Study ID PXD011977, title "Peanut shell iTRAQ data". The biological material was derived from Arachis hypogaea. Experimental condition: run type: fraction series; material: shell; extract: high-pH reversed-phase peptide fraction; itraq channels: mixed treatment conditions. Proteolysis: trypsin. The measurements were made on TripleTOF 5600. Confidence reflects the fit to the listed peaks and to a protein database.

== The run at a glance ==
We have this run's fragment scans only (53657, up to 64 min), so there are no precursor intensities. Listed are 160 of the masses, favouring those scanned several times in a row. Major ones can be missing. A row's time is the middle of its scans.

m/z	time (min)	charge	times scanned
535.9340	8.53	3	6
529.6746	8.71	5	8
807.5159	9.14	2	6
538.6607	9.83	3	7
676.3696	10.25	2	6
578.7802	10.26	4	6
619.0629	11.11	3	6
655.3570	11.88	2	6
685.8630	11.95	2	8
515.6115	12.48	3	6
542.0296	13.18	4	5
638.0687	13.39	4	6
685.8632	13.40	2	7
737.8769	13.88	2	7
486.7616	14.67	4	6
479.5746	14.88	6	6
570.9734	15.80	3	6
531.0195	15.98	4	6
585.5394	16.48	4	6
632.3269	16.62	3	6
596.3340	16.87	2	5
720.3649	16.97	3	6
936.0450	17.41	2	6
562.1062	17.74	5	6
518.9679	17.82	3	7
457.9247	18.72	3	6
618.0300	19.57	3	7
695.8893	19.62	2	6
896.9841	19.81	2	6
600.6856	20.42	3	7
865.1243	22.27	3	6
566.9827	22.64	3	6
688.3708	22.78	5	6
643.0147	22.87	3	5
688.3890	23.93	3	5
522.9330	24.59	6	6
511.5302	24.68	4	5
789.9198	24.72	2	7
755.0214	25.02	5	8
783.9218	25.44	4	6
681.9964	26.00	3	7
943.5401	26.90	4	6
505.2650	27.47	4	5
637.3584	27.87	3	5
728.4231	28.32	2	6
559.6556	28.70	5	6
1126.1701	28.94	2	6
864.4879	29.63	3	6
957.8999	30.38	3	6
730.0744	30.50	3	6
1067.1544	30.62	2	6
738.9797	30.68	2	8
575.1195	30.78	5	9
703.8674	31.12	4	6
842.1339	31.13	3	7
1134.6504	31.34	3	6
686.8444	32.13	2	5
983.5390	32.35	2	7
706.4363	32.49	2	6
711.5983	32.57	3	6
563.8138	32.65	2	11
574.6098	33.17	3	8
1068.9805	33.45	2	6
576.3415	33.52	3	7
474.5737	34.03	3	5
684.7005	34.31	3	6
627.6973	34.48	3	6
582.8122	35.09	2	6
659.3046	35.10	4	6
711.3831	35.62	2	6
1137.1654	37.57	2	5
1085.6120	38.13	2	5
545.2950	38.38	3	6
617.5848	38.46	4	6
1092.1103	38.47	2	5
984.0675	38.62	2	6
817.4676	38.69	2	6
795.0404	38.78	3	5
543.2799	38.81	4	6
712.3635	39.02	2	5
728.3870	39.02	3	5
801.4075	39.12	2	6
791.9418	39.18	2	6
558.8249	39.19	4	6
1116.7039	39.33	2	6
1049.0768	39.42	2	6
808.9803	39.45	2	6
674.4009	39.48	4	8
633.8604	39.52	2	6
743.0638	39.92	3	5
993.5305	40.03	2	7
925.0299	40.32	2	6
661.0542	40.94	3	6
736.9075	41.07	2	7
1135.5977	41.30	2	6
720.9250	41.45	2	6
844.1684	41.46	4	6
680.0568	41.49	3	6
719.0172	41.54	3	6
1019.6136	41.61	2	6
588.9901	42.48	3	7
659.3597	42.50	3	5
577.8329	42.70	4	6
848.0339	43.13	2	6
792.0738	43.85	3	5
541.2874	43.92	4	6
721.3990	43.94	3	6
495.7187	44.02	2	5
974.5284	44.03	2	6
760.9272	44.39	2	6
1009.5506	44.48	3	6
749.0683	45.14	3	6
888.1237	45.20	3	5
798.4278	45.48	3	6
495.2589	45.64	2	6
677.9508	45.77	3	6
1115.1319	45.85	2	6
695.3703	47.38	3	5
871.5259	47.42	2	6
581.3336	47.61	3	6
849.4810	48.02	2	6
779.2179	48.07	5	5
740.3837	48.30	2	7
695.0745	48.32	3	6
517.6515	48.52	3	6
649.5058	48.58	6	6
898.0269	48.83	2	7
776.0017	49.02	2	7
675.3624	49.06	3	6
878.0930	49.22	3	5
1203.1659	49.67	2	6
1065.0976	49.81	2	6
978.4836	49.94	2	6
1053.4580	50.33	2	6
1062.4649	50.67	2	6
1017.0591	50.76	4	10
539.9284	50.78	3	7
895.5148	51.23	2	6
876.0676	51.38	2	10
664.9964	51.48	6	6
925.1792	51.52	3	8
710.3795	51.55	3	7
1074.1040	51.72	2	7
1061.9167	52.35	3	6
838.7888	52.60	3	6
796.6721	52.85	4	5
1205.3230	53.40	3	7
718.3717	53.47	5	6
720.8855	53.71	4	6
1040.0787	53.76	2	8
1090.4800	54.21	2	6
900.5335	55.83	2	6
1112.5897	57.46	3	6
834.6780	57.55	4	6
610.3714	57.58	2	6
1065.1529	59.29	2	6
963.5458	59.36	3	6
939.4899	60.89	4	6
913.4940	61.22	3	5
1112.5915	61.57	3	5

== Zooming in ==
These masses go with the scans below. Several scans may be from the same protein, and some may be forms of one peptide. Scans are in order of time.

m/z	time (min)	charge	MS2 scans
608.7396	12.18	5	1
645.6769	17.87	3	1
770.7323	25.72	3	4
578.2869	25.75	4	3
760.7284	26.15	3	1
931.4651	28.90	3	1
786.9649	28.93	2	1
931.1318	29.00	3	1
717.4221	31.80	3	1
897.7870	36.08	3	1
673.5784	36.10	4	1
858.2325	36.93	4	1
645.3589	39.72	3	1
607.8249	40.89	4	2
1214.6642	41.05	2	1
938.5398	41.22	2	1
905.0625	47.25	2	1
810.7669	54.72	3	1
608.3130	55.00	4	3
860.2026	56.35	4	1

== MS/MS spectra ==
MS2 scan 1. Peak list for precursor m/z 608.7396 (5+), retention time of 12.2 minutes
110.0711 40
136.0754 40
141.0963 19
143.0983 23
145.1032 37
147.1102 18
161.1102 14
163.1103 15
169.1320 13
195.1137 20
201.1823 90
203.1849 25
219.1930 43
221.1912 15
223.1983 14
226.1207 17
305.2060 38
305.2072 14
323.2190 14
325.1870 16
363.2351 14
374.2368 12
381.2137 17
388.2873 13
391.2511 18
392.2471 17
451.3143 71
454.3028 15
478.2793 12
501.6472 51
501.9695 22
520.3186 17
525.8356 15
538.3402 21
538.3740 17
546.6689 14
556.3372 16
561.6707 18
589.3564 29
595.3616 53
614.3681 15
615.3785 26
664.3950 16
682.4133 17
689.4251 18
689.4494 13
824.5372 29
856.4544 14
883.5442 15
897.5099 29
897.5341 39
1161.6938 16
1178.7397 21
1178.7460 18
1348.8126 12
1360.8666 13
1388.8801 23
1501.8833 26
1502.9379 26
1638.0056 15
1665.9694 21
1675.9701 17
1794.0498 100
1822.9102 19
ID: [+304.2054]-RLDGK[+304.2054]PLNYQPPPVSSSGSK[+304.2054] (99%)
From: Ubiquitin fusion degradation protein (Ahy_A03g010801, A0A445DNJ2)
Labelled peaks: 136.0754: Y immonium | 325.1870: internal-PLN | 381.2137: internal-PPVS | 451.3143: y1+ | 478.2793: y7++ | 501.6472: b8+++ | 538.3402: y2+ | 595.3616: y3+ | 664.3950: y4-H2O+ | 682.4133: y4+ | 689.4251: b3+ | 856.4544: y6+ | 897.5341: b10++ | 1178.7460: b5+ | 1388.8801: b7+ | 1502.9379: b8+ | 1665.9694: b9+ | 1794.0498: b10+

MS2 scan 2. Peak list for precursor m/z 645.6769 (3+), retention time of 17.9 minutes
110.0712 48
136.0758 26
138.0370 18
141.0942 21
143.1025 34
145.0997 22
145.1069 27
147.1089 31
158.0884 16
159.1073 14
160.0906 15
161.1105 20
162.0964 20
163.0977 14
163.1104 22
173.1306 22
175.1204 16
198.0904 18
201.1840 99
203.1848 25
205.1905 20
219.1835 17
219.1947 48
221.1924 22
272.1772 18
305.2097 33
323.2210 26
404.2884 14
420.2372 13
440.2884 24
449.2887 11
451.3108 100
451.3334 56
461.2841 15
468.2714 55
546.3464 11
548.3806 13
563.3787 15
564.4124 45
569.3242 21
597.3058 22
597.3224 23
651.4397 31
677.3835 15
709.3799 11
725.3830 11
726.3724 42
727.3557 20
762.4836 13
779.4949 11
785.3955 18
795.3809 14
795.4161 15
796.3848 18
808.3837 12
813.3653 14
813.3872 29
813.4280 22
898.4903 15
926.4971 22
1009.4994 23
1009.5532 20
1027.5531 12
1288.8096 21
ID: [+304.2054]-YEESLTEQSLK[+304.2054] (99%)
From: Actin-related protein 2 (Ahy_A06g029641, A0A444YSH9)
Labelled peaks: 136.0758: Y immonium | 440.2884: a1+ | 451.3108: y1+ | 468.2714: b1+ | 564.4124: y2+ | 569.3242: a2+ | 597.3224: b2+ | 651.4397: y3+ | 725.3830: y10-H2O++ | 726.3724: b3+ | 779.4949: y4+ | 795.3809: b4-H2O+ | 813.3872: b4+ | 1009.4994: b6-H2O+

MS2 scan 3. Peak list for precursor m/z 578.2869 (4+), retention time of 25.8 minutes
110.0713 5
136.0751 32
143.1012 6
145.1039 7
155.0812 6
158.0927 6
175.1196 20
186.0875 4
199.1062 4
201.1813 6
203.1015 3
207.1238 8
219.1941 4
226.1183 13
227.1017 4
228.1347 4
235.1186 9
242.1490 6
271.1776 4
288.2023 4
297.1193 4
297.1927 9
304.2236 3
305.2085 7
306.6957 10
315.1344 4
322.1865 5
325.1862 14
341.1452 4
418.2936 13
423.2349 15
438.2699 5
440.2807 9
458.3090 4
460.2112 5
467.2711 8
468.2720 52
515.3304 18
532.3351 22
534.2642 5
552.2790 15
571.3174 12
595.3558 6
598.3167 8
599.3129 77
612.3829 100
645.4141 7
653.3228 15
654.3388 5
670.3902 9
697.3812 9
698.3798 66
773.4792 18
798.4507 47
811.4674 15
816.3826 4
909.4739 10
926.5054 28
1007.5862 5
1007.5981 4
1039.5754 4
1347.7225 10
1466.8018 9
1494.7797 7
ID: [+304.2054]-LNLQPHPEGGFYTETFR (99%)
From: DUF985 domain-containing protein (Ahy_B04g068900, A0A444ZB05)
Labelled peaks: 110.0713: H immonium | 136.0751: Y immonium | 158.0927: y1-NH3+ | 175.1196: y1+ | 322.1865: y2+ | 341.1452: internal-PEGG | 418.2936: b1+ | 423.2349: y3+ | 532.3351: b2+ | 534.2642: y4-H2O+ | 552.2790: y4+ | 645.4141: b3+ | 653.3228: y5+ | 773.4792: b4+ | 816.3826: y6+ | 1007.5981: b6+ | 1347.7225: b10+ | 1466.8018: a11+ | 1494.7797: b11+

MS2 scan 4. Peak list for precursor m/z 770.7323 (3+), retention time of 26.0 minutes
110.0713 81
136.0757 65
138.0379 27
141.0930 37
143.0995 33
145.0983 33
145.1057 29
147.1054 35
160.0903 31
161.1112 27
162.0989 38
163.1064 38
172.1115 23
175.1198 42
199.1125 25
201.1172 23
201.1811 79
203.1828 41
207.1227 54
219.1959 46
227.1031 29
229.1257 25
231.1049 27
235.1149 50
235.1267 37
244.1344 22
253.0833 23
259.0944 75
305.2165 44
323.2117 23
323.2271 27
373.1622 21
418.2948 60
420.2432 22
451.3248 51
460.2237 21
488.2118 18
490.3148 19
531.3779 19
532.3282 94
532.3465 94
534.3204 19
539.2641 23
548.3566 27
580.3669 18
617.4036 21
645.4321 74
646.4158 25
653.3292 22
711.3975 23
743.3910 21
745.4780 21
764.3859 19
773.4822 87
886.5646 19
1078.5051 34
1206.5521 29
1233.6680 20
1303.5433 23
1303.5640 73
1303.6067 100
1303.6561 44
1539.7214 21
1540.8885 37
The same neutral mass as scan 3, at another charge and at about the same time. The peaks in common include that scan's b1+, b2+, b4+, y1+ and y5+.
ID: [+304.2054]-LNLQPHPEGGFYTETFR (99%)
From: DUF985 domain-containing protein (Ahy_B04g068900, A0A444ZB05)
Labelled peaks: 110.0713: H immonium | 136.0757: Y immonium | 175.1198: y1+ | 305.2165: whole tag | 418.2948: b1+ | 532.3465: b2+ | 539.2641: y9++ | 645.4321: b3+ | 653.3292: y5+ | 773.4822: b4+ | 1206.5521: y10+ | 1233.6680: b8+ | 1303.6067: y11+

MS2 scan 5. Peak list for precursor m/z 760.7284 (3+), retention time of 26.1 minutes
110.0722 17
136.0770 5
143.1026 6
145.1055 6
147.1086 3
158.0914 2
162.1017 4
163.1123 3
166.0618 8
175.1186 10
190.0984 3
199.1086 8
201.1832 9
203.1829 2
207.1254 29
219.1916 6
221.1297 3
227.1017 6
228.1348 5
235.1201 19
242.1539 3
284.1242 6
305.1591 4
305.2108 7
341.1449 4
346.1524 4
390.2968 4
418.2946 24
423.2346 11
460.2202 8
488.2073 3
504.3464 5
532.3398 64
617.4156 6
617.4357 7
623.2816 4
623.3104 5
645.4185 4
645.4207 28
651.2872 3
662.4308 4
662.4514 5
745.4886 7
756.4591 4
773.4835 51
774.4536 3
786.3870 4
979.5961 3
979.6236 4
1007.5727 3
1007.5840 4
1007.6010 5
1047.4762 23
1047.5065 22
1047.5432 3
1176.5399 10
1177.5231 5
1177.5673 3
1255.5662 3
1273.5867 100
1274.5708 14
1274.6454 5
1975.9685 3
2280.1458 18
ID: [+304.2054]-LNLQPHPEGGFYAETFR (99%)
From: a variant or close relative of DUF985 domain-containing protein (Ahy_B04g068900, A0A444ZB05)
Labelled peaks: 110.0722: H immonium | 136.0770: Y immonium | 158.0914: y1-NH3+ | 175.1186: y1+ | 199.1086: internal-PE-CO | 207.1254: internal-PH-CO | 227.1017: internal-PE | 228.1348: internal-NL | 235.1201: internal-PH | 284.1242: internal-PEG | 305.1591: y2-NH3+ | 305.2108: whole tag | 341.1449: internal-PEGG | 390.2968: a1+ | 418.2946: b1+ | 423.2346: y3+ | 504.3464: a2+ | 532.3398: b2+ | 617.4357: a3+ | 623.3104: y5+ | 645.4207: b3+ | 745.4886: a4+ | 756.4591: b4-NH3+ | 773.4835: b4+ | 786.3870: y6+ | 979.5961: a6+ | 1007.6010: b6+ | 1047.4762: y9+ | 1176.5399: y10+ | 1255.5662: y11-H2O+ | 1273.5867: y11+

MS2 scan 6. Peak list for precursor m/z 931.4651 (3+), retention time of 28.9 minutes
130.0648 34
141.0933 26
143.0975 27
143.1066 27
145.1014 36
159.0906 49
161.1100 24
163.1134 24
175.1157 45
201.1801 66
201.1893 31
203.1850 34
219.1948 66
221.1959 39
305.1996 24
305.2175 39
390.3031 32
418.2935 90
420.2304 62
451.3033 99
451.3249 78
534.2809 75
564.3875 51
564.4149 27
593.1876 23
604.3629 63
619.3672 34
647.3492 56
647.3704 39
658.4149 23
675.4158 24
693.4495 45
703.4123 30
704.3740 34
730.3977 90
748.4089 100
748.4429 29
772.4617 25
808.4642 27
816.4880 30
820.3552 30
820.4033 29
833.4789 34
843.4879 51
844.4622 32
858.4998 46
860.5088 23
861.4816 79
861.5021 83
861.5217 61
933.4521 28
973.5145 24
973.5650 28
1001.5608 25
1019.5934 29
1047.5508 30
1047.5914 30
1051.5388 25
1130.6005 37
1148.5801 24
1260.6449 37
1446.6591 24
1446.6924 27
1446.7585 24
ID: [+304.2054]-DNLTLWTSDM[+15.9949]QDDGADEIK[+304.2054] isolated at M+1 (90%) or [+304.2054]-DNLTLWTSDM[+15.9949]Q[+0.9840]DDGADEIK[+304.2054] (5%)
Deamidation and a 13C precursor both add about 1 Da.
From: 14-3-3 domain-containing protein (Ahy_A07g033487, A0A445C9D4)
Labelled peaks for the leading candidate: 159.0906: W immonium | 451.3249: y1+ | 534.2809: b2+ | 619.3672: a3+ | 647.3704: b3+ | 693.4495: y3+ | 730.3977: b4-H2O+ | 748.4089: b4+ | 808.4642: y4+ | 843.4879: b5-H2O+ | 844.4622: b5-NH3+ | 861.5021: b5+ | 1019.5934: a6+ | 1047.5914: b6+ | 1051.5388: y7+ | 1130.6005: b7-H2O+ | 1148.5801: y8-H2O+

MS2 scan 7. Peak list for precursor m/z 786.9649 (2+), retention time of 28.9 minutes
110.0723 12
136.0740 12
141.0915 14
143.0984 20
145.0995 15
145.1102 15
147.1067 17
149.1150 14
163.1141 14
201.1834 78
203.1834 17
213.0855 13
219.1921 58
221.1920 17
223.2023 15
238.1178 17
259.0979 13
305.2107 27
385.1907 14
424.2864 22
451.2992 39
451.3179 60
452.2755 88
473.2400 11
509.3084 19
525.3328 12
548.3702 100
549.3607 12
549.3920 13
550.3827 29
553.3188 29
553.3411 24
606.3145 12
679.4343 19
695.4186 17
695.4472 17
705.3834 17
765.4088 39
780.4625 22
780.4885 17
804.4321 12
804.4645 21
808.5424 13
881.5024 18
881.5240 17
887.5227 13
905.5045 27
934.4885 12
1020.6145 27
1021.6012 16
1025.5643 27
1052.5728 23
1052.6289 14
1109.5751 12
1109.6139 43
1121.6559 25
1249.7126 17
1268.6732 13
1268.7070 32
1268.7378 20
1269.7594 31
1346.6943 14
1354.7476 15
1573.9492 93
ID: [+304.2054]-FTPDIFPK[+304.2054] (98%)
From: SCP2 domain-containing protein (Ahy_B06g086022, A0A444YWH7)
Labelled peaks: 305.2107: whole tag | 424.2864: a1+ | 451.3179: y1+ | 452.2755: b1+ | 473.2400: internal-PDIF | 525.3328: a2+ | 548.3702: y2+ | 553.3188: b2+ | 695.4472: y3+ | 765.4088: b4+ | 1020.6145: y6+ | 1025.5643: b6+ | 1121.6559: y7+

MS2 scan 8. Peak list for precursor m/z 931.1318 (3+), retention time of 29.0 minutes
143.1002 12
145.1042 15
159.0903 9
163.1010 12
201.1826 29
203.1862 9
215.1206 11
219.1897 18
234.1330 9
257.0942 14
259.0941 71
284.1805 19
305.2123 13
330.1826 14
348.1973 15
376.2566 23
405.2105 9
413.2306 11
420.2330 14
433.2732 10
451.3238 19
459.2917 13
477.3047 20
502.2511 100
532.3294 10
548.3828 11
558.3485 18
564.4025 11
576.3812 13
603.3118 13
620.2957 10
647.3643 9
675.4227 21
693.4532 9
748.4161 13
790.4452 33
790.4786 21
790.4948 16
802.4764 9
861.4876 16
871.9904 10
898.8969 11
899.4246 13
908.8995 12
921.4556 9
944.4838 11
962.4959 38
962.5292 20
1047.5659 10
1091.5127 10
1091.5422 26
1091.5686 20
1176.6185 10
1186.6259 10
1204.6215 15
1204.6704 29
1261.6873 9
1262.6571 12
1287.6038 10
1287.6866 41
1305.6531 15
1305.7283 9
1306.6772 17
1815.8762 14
ID: [+304.2054]-DNLTLWTSDM[+15.9949]QDDGADEIK[+304.2054] (90%)
From: 14-3-3 domain-containing protein (Ahy_A07g033487, A0A445C9D4)
Labelled peaks: 159.0903: W immonium | 305.2123: whole tag | 420.2330: b1+ | 451.3238: y1+ | 564.4025: y2+ | 647.3643: b3+ | 675.4227: y3-H2O+ | 693.4532: y3+ | 748.4161: b4+ | 861.4876: b5+ | 1047.5659: b6+

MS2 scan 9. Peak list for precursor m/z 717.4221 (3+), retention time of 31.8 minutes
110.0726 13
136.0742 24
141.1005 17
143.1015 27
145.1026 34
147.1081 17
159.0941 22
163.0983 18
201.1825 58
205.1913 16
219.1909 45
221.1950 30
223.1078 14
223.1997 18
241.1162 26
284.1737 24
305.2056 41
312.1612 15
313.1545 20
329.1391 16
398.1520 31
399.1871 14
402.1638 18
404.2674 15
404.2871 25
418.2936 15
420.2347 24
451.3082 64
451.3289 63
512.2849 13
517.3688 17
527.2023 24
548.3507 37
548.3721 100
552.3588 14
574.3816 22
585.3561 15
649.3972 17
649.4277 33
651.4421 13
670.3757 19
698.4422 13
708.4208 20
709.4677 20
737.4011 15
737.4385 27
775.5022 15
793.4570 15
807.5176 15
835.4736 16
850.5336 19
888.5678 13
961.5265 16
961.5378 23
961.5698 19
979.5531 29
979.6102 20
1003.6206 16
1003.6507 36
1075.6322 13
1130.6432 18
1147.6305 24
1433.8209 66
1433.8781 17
ID: [+304.2054]-VIGYIEPLPAGSPTK[+304.2054] (90%)
From: Elongation factor G, mitochondrial (Ahy_B06g085178, A0A444YTR5)
Labelled peaks: 136.0742: Y immonium | 404.2871: b1+ | 517.3688: b2+ | 552.3588: y2+ | 574.3816: b3+ | 649.4277: y3+ | 737.4385: b4+ | 793.4570: y5+ | 850.5336: b5+ | 961.5698: y7+ | 1075.6322: precursor++

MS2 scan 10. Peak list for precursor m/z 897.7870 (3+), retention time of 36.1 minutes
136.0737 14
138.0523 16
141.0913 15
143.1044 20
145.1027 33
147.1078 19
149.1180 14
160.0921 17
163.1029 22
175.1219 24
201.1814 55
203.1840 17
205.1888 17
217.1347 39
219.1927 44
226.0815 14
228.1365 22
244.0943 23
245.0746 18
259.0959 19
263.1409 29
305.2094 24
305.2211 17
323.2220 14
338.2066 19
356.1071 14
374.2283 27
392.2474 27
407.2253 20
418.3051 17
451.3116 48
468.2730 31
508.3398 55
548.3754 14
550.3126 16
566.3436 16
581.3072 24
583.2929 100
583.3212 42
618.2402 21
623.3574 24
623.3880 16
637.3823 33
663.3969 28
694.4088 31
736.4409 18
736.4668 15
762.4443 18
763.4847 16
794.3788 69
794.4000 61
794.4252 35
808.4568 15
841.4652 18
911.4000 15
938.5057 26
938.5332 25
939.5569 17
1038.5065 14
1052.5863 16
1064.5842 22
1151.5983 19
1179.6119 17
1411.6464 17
ID: [+304.2054]-YDPNPFEEDEVNPFADGK[+304.2054] (99%)
From: Secretory carrier-associated membrane protein (Ahy_A03g015376, A0A445E0D6)
Labelled peaks: 136.0737: Y immonium | 244.0943: internal-ADG | 305.2094: whole tag | 451.3116: y1+ | 468.2730: b1+ | 508.3398: y2+ | 583.2929: b2+ | 618.2402: internal-PFEED | 623.3574: y3+ | 694.4088: y4+ | 794.4000: b4+ | 841.4652: y5+ | 938.5332: y6+ | 1038.5065: b6+ | 1052.5863: y7+ | 1411.6464: b9+

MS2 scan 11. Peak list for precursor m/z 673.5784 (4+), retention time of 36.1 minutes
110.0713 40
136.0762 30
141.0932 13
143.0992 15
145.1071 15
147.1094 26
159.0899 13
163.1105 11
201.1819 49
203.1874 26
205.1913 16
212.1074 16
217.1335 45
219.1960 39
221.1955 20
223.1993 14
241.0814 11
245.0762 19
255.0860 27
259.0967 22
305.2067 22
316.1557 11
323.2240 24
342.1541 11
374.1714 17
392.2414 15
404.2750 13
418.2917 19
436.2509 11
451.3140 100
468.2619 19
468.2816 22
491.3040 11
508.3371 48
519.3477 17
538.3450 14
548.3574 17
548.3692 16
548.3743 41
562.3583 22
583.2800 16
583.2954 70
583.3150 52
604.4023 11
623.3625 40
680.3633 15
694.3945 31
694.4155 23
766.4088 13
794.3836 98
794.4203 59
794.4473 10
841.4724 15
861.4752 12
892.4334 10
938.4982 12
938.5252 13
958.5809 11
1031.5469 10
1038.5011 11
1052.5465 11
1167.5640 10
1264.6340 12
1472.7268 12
The same neutral mass as scan 10, at another charge and at about the same time. The peaks in common include that scan's b4+, b6+, y1+, y2+, y3+, y4+, y5+ and y6+.
ID: [+304.2054]-YDPNPFEEDEVNPFADGK[+304.2054] (99%)
From: Secretory carrier-associated membrane protein (Ahy_A03g015376, A0A445E0D6)
Labelled peaks: 136.0762: Y immonium | 374.1714: internal-PFE | 451.3140: y1+ | 468.2816: b1+ | 491.3040: y2-NH3+ | 508.3371: y2+ | 583.2954: b2+ | 623.3625: y3+ | 680.3633: b3+ | 694.3945: y4+ | 794.3836: b4+ | 841.4724: y5+ | 892.4334: y13-NH3++ | 938.5252: y6+ | 1038.5011: b6+ | 1052.5465: y7+ | 1167.5640: b7+

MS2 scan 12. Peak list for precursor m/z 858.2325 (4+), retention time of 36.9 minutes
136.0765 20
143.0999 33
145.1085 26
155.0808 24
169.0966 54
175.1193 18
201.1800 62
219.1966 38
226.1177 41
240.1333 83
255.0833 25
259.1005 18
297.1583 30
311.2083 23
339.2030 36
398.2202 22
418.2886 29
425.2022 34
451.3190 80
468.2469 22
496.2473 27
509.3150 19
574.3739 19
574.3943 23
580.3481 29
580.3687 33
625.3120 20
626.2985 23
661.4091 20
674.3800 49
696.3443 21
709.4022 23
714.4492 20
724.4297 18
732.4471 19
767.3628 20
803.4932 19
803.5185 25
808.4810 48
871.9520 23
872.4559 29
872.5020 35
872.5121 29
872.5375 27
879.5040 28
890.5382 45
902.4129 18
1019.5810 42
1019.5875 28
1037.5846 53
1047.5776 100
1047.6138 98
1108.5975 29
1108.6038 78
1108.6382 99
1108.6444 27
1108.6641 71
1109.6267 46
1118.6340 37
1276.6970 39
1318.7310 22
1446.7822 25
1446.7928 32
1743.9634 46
ID: [+304.2054]-LGVSAASFAPAAVVAAPGAAGAAEAPAAVEEK[+304.2054] (99%)
From: Ribosomal protein L7/L12 C-terminal domain-containing protein (Ahy_B10g101663, A0A444X018)
Labelled peaks: 226.1177: internal-APG | 240.1333: internal-APA | 297.1583: internal-AAPG | 339.2030: internal-PAAV | 418.2886: b1+ | 451.3190: y1+ | 468.2469: internal-PAAVE | 574.3943: b3+ | 580.3687: y2+ | 661.4091: b4+ | 709.4022: y3+ | 714.4492: b5-H2O+ | 732.4471: b5+ | 803.4932: b6+ | 808.4810: y4+ | 871.9520: y16++ | 872.4559: y16++ iso1 | 872.5121: b7-H2O+ | 879.5040: y5+ | 890.5382: b7+ | 1019.5810: b8-H2O+ | 1037.5846: b8+ | 1047.6138: y7+ | 1108.6382: b9+ | 1118.6340: y8+ | 1276.6970: b11+ | 1318.7310: y10+ | 1446.7822: y12+

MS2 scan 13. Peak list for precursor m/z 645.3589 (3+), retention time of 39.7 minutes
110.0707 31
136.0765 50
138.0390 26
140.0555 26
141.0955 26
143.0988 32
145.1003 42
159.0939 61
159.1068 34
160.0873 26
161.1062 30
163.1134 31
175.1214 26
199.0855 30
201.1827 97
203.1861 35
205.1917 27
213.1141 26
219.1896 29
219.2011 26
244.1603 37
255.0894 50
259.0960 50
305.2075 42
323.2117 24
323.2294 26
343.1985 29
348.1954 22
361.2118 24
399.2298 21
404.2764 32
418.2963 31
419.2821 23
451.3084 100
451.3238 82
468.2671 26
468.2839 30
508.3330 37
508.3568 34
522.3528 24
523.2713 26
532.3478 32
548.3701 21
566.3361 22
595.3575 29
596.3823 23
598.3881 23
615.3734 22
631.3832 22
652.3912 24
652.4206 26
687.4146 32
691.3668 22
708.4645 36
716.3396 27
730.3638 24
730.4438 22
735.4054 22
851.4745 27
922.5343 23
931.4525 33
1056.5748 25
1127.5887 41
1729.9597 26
ID: [+304.2054]-YLASMEGAVLSGK[+304.2054] (90%)
From: Phytoene dehydrogenase (Ahy_B04g069072, A0A444ZBM2)
Labelled peaks: 136.0765: Y immonium | 404.2764: y5++ | 451.3238: y1+ | 468.2839: b1+ | 508.3330: y2+ | 652.3912: b3+ | 708.4645: y4+ | 1127.5887: b8+

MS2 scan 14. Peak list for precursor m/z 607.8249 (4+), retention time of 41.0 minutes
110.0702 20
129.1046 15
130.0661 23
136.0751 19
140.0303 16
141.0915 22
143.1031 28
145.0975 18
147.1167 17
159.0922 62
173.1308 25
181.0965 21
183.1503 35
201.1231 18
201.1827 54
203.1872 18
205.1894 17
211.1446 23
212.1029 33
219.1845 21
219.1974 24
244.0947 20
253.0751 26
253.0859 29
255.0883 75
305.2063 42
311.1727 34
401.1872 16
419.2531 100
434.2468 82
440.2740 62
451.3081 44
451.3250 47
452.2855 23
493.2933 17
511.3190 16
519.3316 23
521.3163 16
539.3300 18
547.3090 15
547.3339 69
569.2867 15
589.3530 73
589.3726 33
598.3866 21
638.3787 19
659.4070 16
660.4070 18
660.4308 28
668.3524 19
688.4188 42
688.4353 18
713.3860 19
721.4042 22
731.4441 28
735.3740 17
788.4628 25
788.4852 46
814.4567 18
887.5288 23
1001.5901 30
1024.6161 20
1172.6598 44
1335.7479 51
ID: [+304.2054]-NIGVATPTLQEWTDFK[+304.2054] (90%)
From: Isochorismatase-like domain-containing protein (Ahy_A09g046471, A0A445BQ14)
Labelled peaks: 159.0922: W immonium | 419.2531: b1+ | 451.3250: y1+ | 589.3530: b3+ | 598.3866: y2+ | 660.4308: a4+ | 688.4353: b4+ | 814.4567: y4+

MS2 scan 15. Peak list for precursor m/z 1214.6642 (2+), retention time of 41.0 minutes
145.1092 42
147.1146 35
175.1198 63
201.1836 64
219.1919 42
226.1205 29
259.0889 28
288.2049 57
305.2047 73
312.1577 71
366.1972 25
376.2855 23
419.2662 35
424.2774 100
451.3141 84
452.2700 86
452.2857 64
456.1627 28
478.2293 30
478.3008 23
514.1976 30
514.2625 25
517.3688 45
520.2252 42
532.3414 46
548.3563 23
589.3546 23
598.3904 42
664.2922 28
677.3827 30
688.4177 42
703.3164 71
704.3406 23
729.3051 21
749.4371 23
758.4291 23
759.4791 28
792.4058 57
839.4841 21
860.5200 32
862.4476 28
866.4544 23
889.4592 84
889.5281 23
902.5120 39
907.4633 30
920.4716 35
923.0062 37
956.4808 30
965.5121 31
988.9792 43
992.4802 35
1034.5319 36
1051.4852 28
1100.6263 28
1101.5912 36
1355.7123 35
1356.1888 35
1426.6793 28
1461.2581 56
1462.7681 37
The same neutral mass as scan 14, in a different charge state and at about the same time. Recurring here: that scan's b3+, y1+ and y2+.
ID: [+304.2054]-NIGVATPTLQEWTDFK[+304.2054] (90%)
From: Isochorismatase-like domain-containing protein (Ahy_A09g046471, A0A445BQ14)
Labelled peaks: 451.3141: y1+ | 532.3414: b2+ | 589.3546: b3+ | 598.3904: y2+ | 688.4177: b4+ | 759.4791: b5+ | 860.5200: b6+ | 862.4476: y12-NH3++

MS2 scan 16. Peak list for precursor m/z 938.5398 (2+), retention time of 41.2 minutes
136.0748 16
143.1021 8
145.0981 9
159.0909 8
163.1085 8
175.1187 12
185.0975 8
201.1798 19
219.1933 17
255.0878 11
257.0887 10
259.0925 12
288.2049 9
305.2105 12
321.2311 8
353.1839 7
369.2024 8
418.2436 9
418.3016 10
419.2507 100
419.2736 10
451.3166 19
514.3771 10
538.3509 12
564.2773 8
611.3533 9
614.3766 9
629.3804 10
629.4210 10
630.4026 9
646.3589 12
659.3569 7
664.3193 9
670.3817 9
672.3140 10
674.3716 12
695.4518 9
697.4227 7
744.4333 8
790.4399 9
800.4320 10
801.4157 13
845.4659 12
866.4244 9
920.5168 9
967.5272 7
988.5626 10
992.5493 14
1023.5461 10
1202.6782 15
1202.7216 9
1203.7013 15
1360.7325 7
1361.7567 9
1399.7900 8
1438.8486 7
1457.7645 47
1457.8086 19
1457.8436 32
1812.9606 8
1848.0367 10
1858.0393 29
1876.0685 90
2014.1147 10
ID: [+304.2054]-NPGTPLFTDDILLR (99%)
From: CHD3-type chromatin-remodeling factor PICKLE (Ahy_B10g104574, A0A444X676)
Labelled peaks: 175.1187: y1+ | 288.2049: y2+ | 305.2105: whole tag | 353.1839: internal-PGTP | 419.2507: b1+ | 514.3771: y4+ | 674.3716: b4+ | 744.4333: y6+ | 845.4659: y7+ | 992.5493: y8+ | 1202.6782: y10+ | 1360.7325: y12+ | 1457.7645: b11-H2O+ | 1457.8086: y13+

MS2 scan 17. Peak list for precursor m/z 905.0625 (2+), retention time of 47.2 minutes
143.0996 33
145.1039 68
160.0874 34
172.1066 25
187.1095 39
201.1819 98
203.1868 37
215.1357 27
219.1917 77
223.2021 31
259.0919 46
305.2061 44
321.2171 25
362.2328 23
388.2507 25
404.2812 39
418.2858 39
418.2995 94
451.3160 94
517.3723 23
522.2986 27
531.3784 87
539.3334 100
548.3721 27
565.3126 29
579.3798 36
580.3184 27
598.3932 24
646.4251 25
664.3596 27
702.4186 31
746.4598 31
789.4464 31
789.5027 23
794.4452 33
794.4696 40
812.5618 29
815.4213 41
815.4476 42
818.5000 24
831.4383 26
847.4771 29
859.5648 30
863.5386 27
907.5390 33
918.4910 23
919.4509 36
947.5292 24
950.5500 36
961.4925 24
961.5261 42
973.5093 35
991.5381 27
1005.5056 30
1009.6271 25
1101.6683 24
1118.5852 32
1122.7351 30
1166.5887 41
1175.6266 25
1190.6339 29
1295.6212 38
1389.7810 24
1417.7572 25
ID: [+304.2054]-TLLNLIEEAGK[+304.2054] (75%) or [+304.2054]-IISQLRHRNLVR (10%)
More than one sequence is compatible with the scan.
From: Small ribosomal subunit protein mS35 mitochondrial conserved domain-containing protein (Ahy_A03g010261, A0A445DLP5), if the peptide is right
Labelled peaks for the leading candidate: 451.3160: y1+ | 579.3798: y3+ | 702.4186: y10++ | 746.4598: b4+ | 859.5648: b5+ | 950.5500: y6+ | 1101.6683: b7+

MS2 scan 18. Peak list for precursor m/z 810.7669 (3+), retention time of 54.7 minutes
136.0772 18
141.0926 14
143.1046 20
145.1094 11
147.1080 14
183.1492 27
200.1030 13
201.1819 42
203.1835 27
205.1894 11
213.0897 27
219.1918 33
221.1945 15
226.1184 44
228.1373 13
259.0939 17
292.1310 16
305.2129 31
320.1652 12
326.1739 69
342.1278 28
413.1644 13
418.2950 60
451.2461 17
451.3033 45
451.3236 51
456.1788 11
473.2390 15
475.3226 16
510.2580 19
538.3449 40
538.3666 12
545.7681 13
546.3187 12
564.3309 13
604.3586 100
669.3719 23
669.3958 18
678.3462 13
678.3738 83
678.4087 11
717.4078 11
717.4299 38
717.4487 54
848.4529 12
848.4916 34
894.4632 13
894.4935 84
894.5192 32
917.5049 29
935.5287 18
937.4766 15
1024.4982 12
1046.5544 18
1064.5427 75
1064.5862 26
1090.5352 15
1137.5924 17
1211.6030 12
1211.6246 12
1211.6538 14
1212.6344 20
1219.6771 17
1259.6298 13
ID: [+304.2054]-LGEIMSEFPLDPQMSK[+304.2054] (99%)
From: RNA helicase (Ahy_B07g086463, A0A444YA51)
Labelled peaks: 305.2129: whole tag | 326.1739: internal-PLD | 418.2950: b1+ | 451.3236: y1+ | 473.2390: internal-FPLD | 475.3226: b2+ | 538.3449: y2+ | 604.3586: b3+ | 669.3958: y3+ | 717.4487: b4+ | 848.4916: b5+ | 894.4935: y5+ | 917.5049: b6-H2O+ | 935.5287: b6+ | 1046.5544: b7-H2O+ | 1064.5427: b7+ | 1211.6246: b8+ | 1219.6771: y8+

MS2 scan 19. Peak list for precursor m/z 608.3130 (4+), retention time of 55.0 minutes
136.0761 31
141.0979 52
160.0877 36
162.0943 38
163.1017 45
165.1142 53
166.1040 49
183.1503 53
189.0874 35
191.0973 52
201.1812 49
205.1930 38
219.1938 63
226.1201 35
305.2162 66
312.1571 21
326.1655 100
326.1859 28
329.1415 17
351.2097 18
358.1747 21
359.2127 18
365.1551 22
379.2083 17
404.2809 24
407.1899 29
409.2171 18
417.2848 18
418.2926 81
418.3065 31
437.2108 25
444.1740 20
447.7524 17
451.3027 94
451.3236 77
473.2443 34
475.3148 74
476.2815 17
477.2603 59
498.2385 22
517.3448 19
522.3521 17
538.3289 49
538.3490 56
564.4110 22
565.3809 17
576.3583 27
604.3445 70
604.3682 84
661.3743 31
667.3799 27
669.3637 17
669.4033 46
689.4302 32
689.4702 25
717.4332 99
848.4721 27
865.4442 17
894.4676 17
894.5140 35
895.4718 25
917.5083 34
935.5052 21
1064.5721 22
Same neutral mass as scan 18, in a different charge state and at about the same time. The peaks in common include that scan's b2+, b3+, b4+, b5+, y1+, y2+, y3+ and y5+.
ID: [+304.2054]-LGEIMSEFPLDPQMSK[+304.2054] (99%)
From: RNA helicase (Ahy_B07g086463, A0A444YA51)
Labelled peaks: 418.2926: b1+ | 447.7524: y5++ | 451.3236: y1+ | 475.3148: b2+ | 538.3490: y2+ | 576.3583: a3+ | 604.3682: b3+ | 669.4033: y3+ | 717.4332: b4+ | 848.4721: b5+ | 894.5140: y5+ | 917.5083: b6-H2O+ | 935.5052: b6+ | 1064.5721: b7+

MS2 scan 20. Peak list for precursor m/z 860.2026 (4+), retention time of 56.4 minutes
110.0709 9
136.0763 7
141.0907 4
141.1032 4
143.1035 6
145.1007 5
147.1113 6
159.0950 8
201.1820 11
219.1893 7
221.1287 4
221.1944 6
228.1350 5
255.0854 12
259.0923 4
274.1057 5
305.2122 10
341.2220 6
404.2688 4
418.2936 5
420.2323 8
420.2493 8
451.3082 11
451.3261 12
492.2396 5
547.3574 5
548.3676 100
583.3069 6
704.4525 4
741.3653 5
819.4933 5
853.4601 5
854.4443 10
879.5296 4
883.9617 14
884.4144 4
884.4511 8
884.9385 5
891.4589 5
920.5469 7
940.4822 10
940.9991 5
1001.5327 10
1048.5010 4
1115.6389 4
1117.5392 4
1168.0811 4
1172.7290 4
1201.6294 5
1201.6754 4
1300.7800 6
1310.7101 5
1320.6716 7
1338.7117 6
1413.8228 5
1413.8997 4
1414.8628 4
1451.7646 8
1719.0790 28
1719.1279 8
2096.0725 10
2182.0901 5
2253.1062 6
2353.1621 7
ID: [+304.2054]-DYGTLFLSHIAEDITDSSTFTDGVPK[+304.2054] (99%)
From: CHD3-type chromatin-remodeling factor PICKLE (Ahy_B10g104574, A0A444X676)
Labelled peaks: 110.0709: H immonium | 136.0763: Y immonium | 274.1057: internal-TDG | 305.2122: whole tag | 420.2323: b1+ | 451.3261: y1+ | 548.3676: y2+ | 583.3069: b2+ | 704.4525: y4+ | 741.3653: b4+ | 819.4933: y5+ | 854.4443: b5+ | 883.9617: b13++ | 884.9385: y14-H2O++ | 920.5469: y6+ | 940.4822: b14++ | 1001.5327: b6+ | 1201.6294: b8+ | 1310.7101: a9+ | 1320.6716: b9-H2O+ | 1338.7117: b9+ | 1451.7646: b10+ | 2096.0725: b16+ | 2353.1621: b19-H2O+

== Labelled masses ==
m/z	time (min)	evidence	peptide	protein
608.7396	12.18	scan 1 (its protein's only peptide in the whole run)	[+304.2054]-RLDGK[+304.2054]PLNYQPPPVSSSGSK[+304.2054]	Ubiquitin fusion degradation protein (A0A445DNJ2) (rests on one peptide)
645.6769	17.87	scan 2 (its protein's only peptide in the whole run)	[+304.2054]-YEESLTEQSLK[+304.2054]	Actin-related protein 2 (A0A444YSH9) (rests on one peptide)
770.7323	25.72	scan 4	[+304.2054]-LNLQPHPEGGFYTETFR	DUF985 domain-containing protein (A0A444ZB05)
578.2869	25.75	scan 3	[+304.2054]-LNLQPHPEGGFYTETFR	DUF985 domain-containing protein (A0A444ZB05)
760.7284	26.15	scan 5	[+304.2054]-LNLQPHPEGGFYAETFR	a variant or close relative of DUF985 domain-containing protein (A0A444ZB05)
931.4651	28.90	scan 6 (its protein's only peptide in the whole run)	[+304.2054]-DNLTLWTSDM[+15.9949]QDDGADEIK[+304.2054] isolated at M+1	14-3-3 domain-containing protein (A0A445C9D4) (rests on one peptide)
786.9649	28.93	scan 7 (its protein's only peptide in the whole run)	[+304.2054]-FTPDIFPK[+304.2054]	SCP2 domain-containing protein (A0A444YWH7) (rests on one peptide)
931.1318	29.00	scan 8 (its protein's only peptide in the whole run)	[+304.2054]-DNLTLWTSDM[+15.9949]QDDGADEIK[+304.2054]	14-3-3 domain-containing protein (A0A445C9D4) (rests on one peptide)
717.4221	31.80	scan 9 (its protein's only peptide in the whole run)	[+304.2054]-VIGYIEPLPAGSPTK[+304.2054]	Elongation factor G, mitochondrial (A0A444YTR5) (rests on one peptide)
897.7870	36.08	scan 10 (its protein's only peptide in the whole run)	[+304.2054]-YDPNPFEEDEVNPFADGK[+304.2054]	Secretory carrier-associated membrane protein (A0A445E0D6) (rests on one peptide)
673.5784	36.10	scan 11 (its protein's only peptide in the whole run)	[+304.2054]-YDPNPFEEDEVNPFADGK[+304.2054]	Secretory carrier-associated membrane protein (A0A445E0D6) (rests on one peptide)
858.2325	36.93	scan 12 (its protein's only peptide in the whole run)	[+304.2054]-LGVSAASFAPAAVVAAPGAAGAAEAPAAVEEK[+304.2054]	Ribosomal protein L7/L12 C-terminal domain-containing protein (A0A444X018) (rests on one peptide)
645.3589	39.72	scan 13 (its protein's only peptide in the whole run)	[+304.2054]-YLASMEGAVLSGK[+304.2054]	Phytoene dehydrogenase (A0A444ZBM2) (rests on one peptide)
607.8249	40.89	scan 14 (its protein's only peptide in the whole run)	[+304.2054]-NIGVATPTLQEWTDFK[+304.2054]	Isochorismatase-like domain-containing protein (A0A445BQ14) (rests on one peptide)
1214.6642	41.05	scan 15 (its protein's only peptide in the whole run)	[+304.2054]-NIGVATPTLQEWTDFK[+304.2054]	Isochorismatase-like domain-containing protein (A0A445BQ14) (rests on one peptide)
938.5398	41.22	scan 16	[+304.2054]-NPGTPLFTDDILLR	CHD3-type chromatin-remodeling factor PICKLE (A0A444X676)
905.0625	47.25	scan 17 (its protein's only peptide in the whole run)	[+304.2054]-TLLNLIEEAGK[+304.2054] (uncertain)	Small ribosomal subunit protein mS35 mitochondrial conserved domain-containing protein (A0A445DLP5), if the peptide is right (rests on one peptide)
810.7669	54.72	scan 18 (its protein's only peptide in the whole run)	[+304.2054]-LGEIMSEFPLDPQMSK[+304.2054]	RNA helicase (A0A444YA51) (rests on one peptide)
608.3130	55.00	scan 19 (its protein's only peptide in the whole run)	[+304.2054]-LGEIMSEFPLDPQMSK[+304.2054]	RNA helicase (A0A444YA51) (rests on one peptide)
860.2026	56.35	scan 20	[+304.2054]-DYGTLFLSHIAEDITDSSTFTDGVPK[+304.2054]	CHD3-type chromatin-remodeling factor PICKLE (A0A444X676)

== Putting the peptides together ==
- Scans 3, 4 and 5: 2 peptides of DUF985 domain-containing protein (Ahy_B04g068900, A0A444ZB05) or of its close relatives.
- Scans 16 and 20: 2 peptides of CHD3-type chromatin-remodeling factor PICKLE (Ahy_B10g104574, A0A444X676). These scans cover residues 1004-1029 and 1057-1070 of its 1420 residues.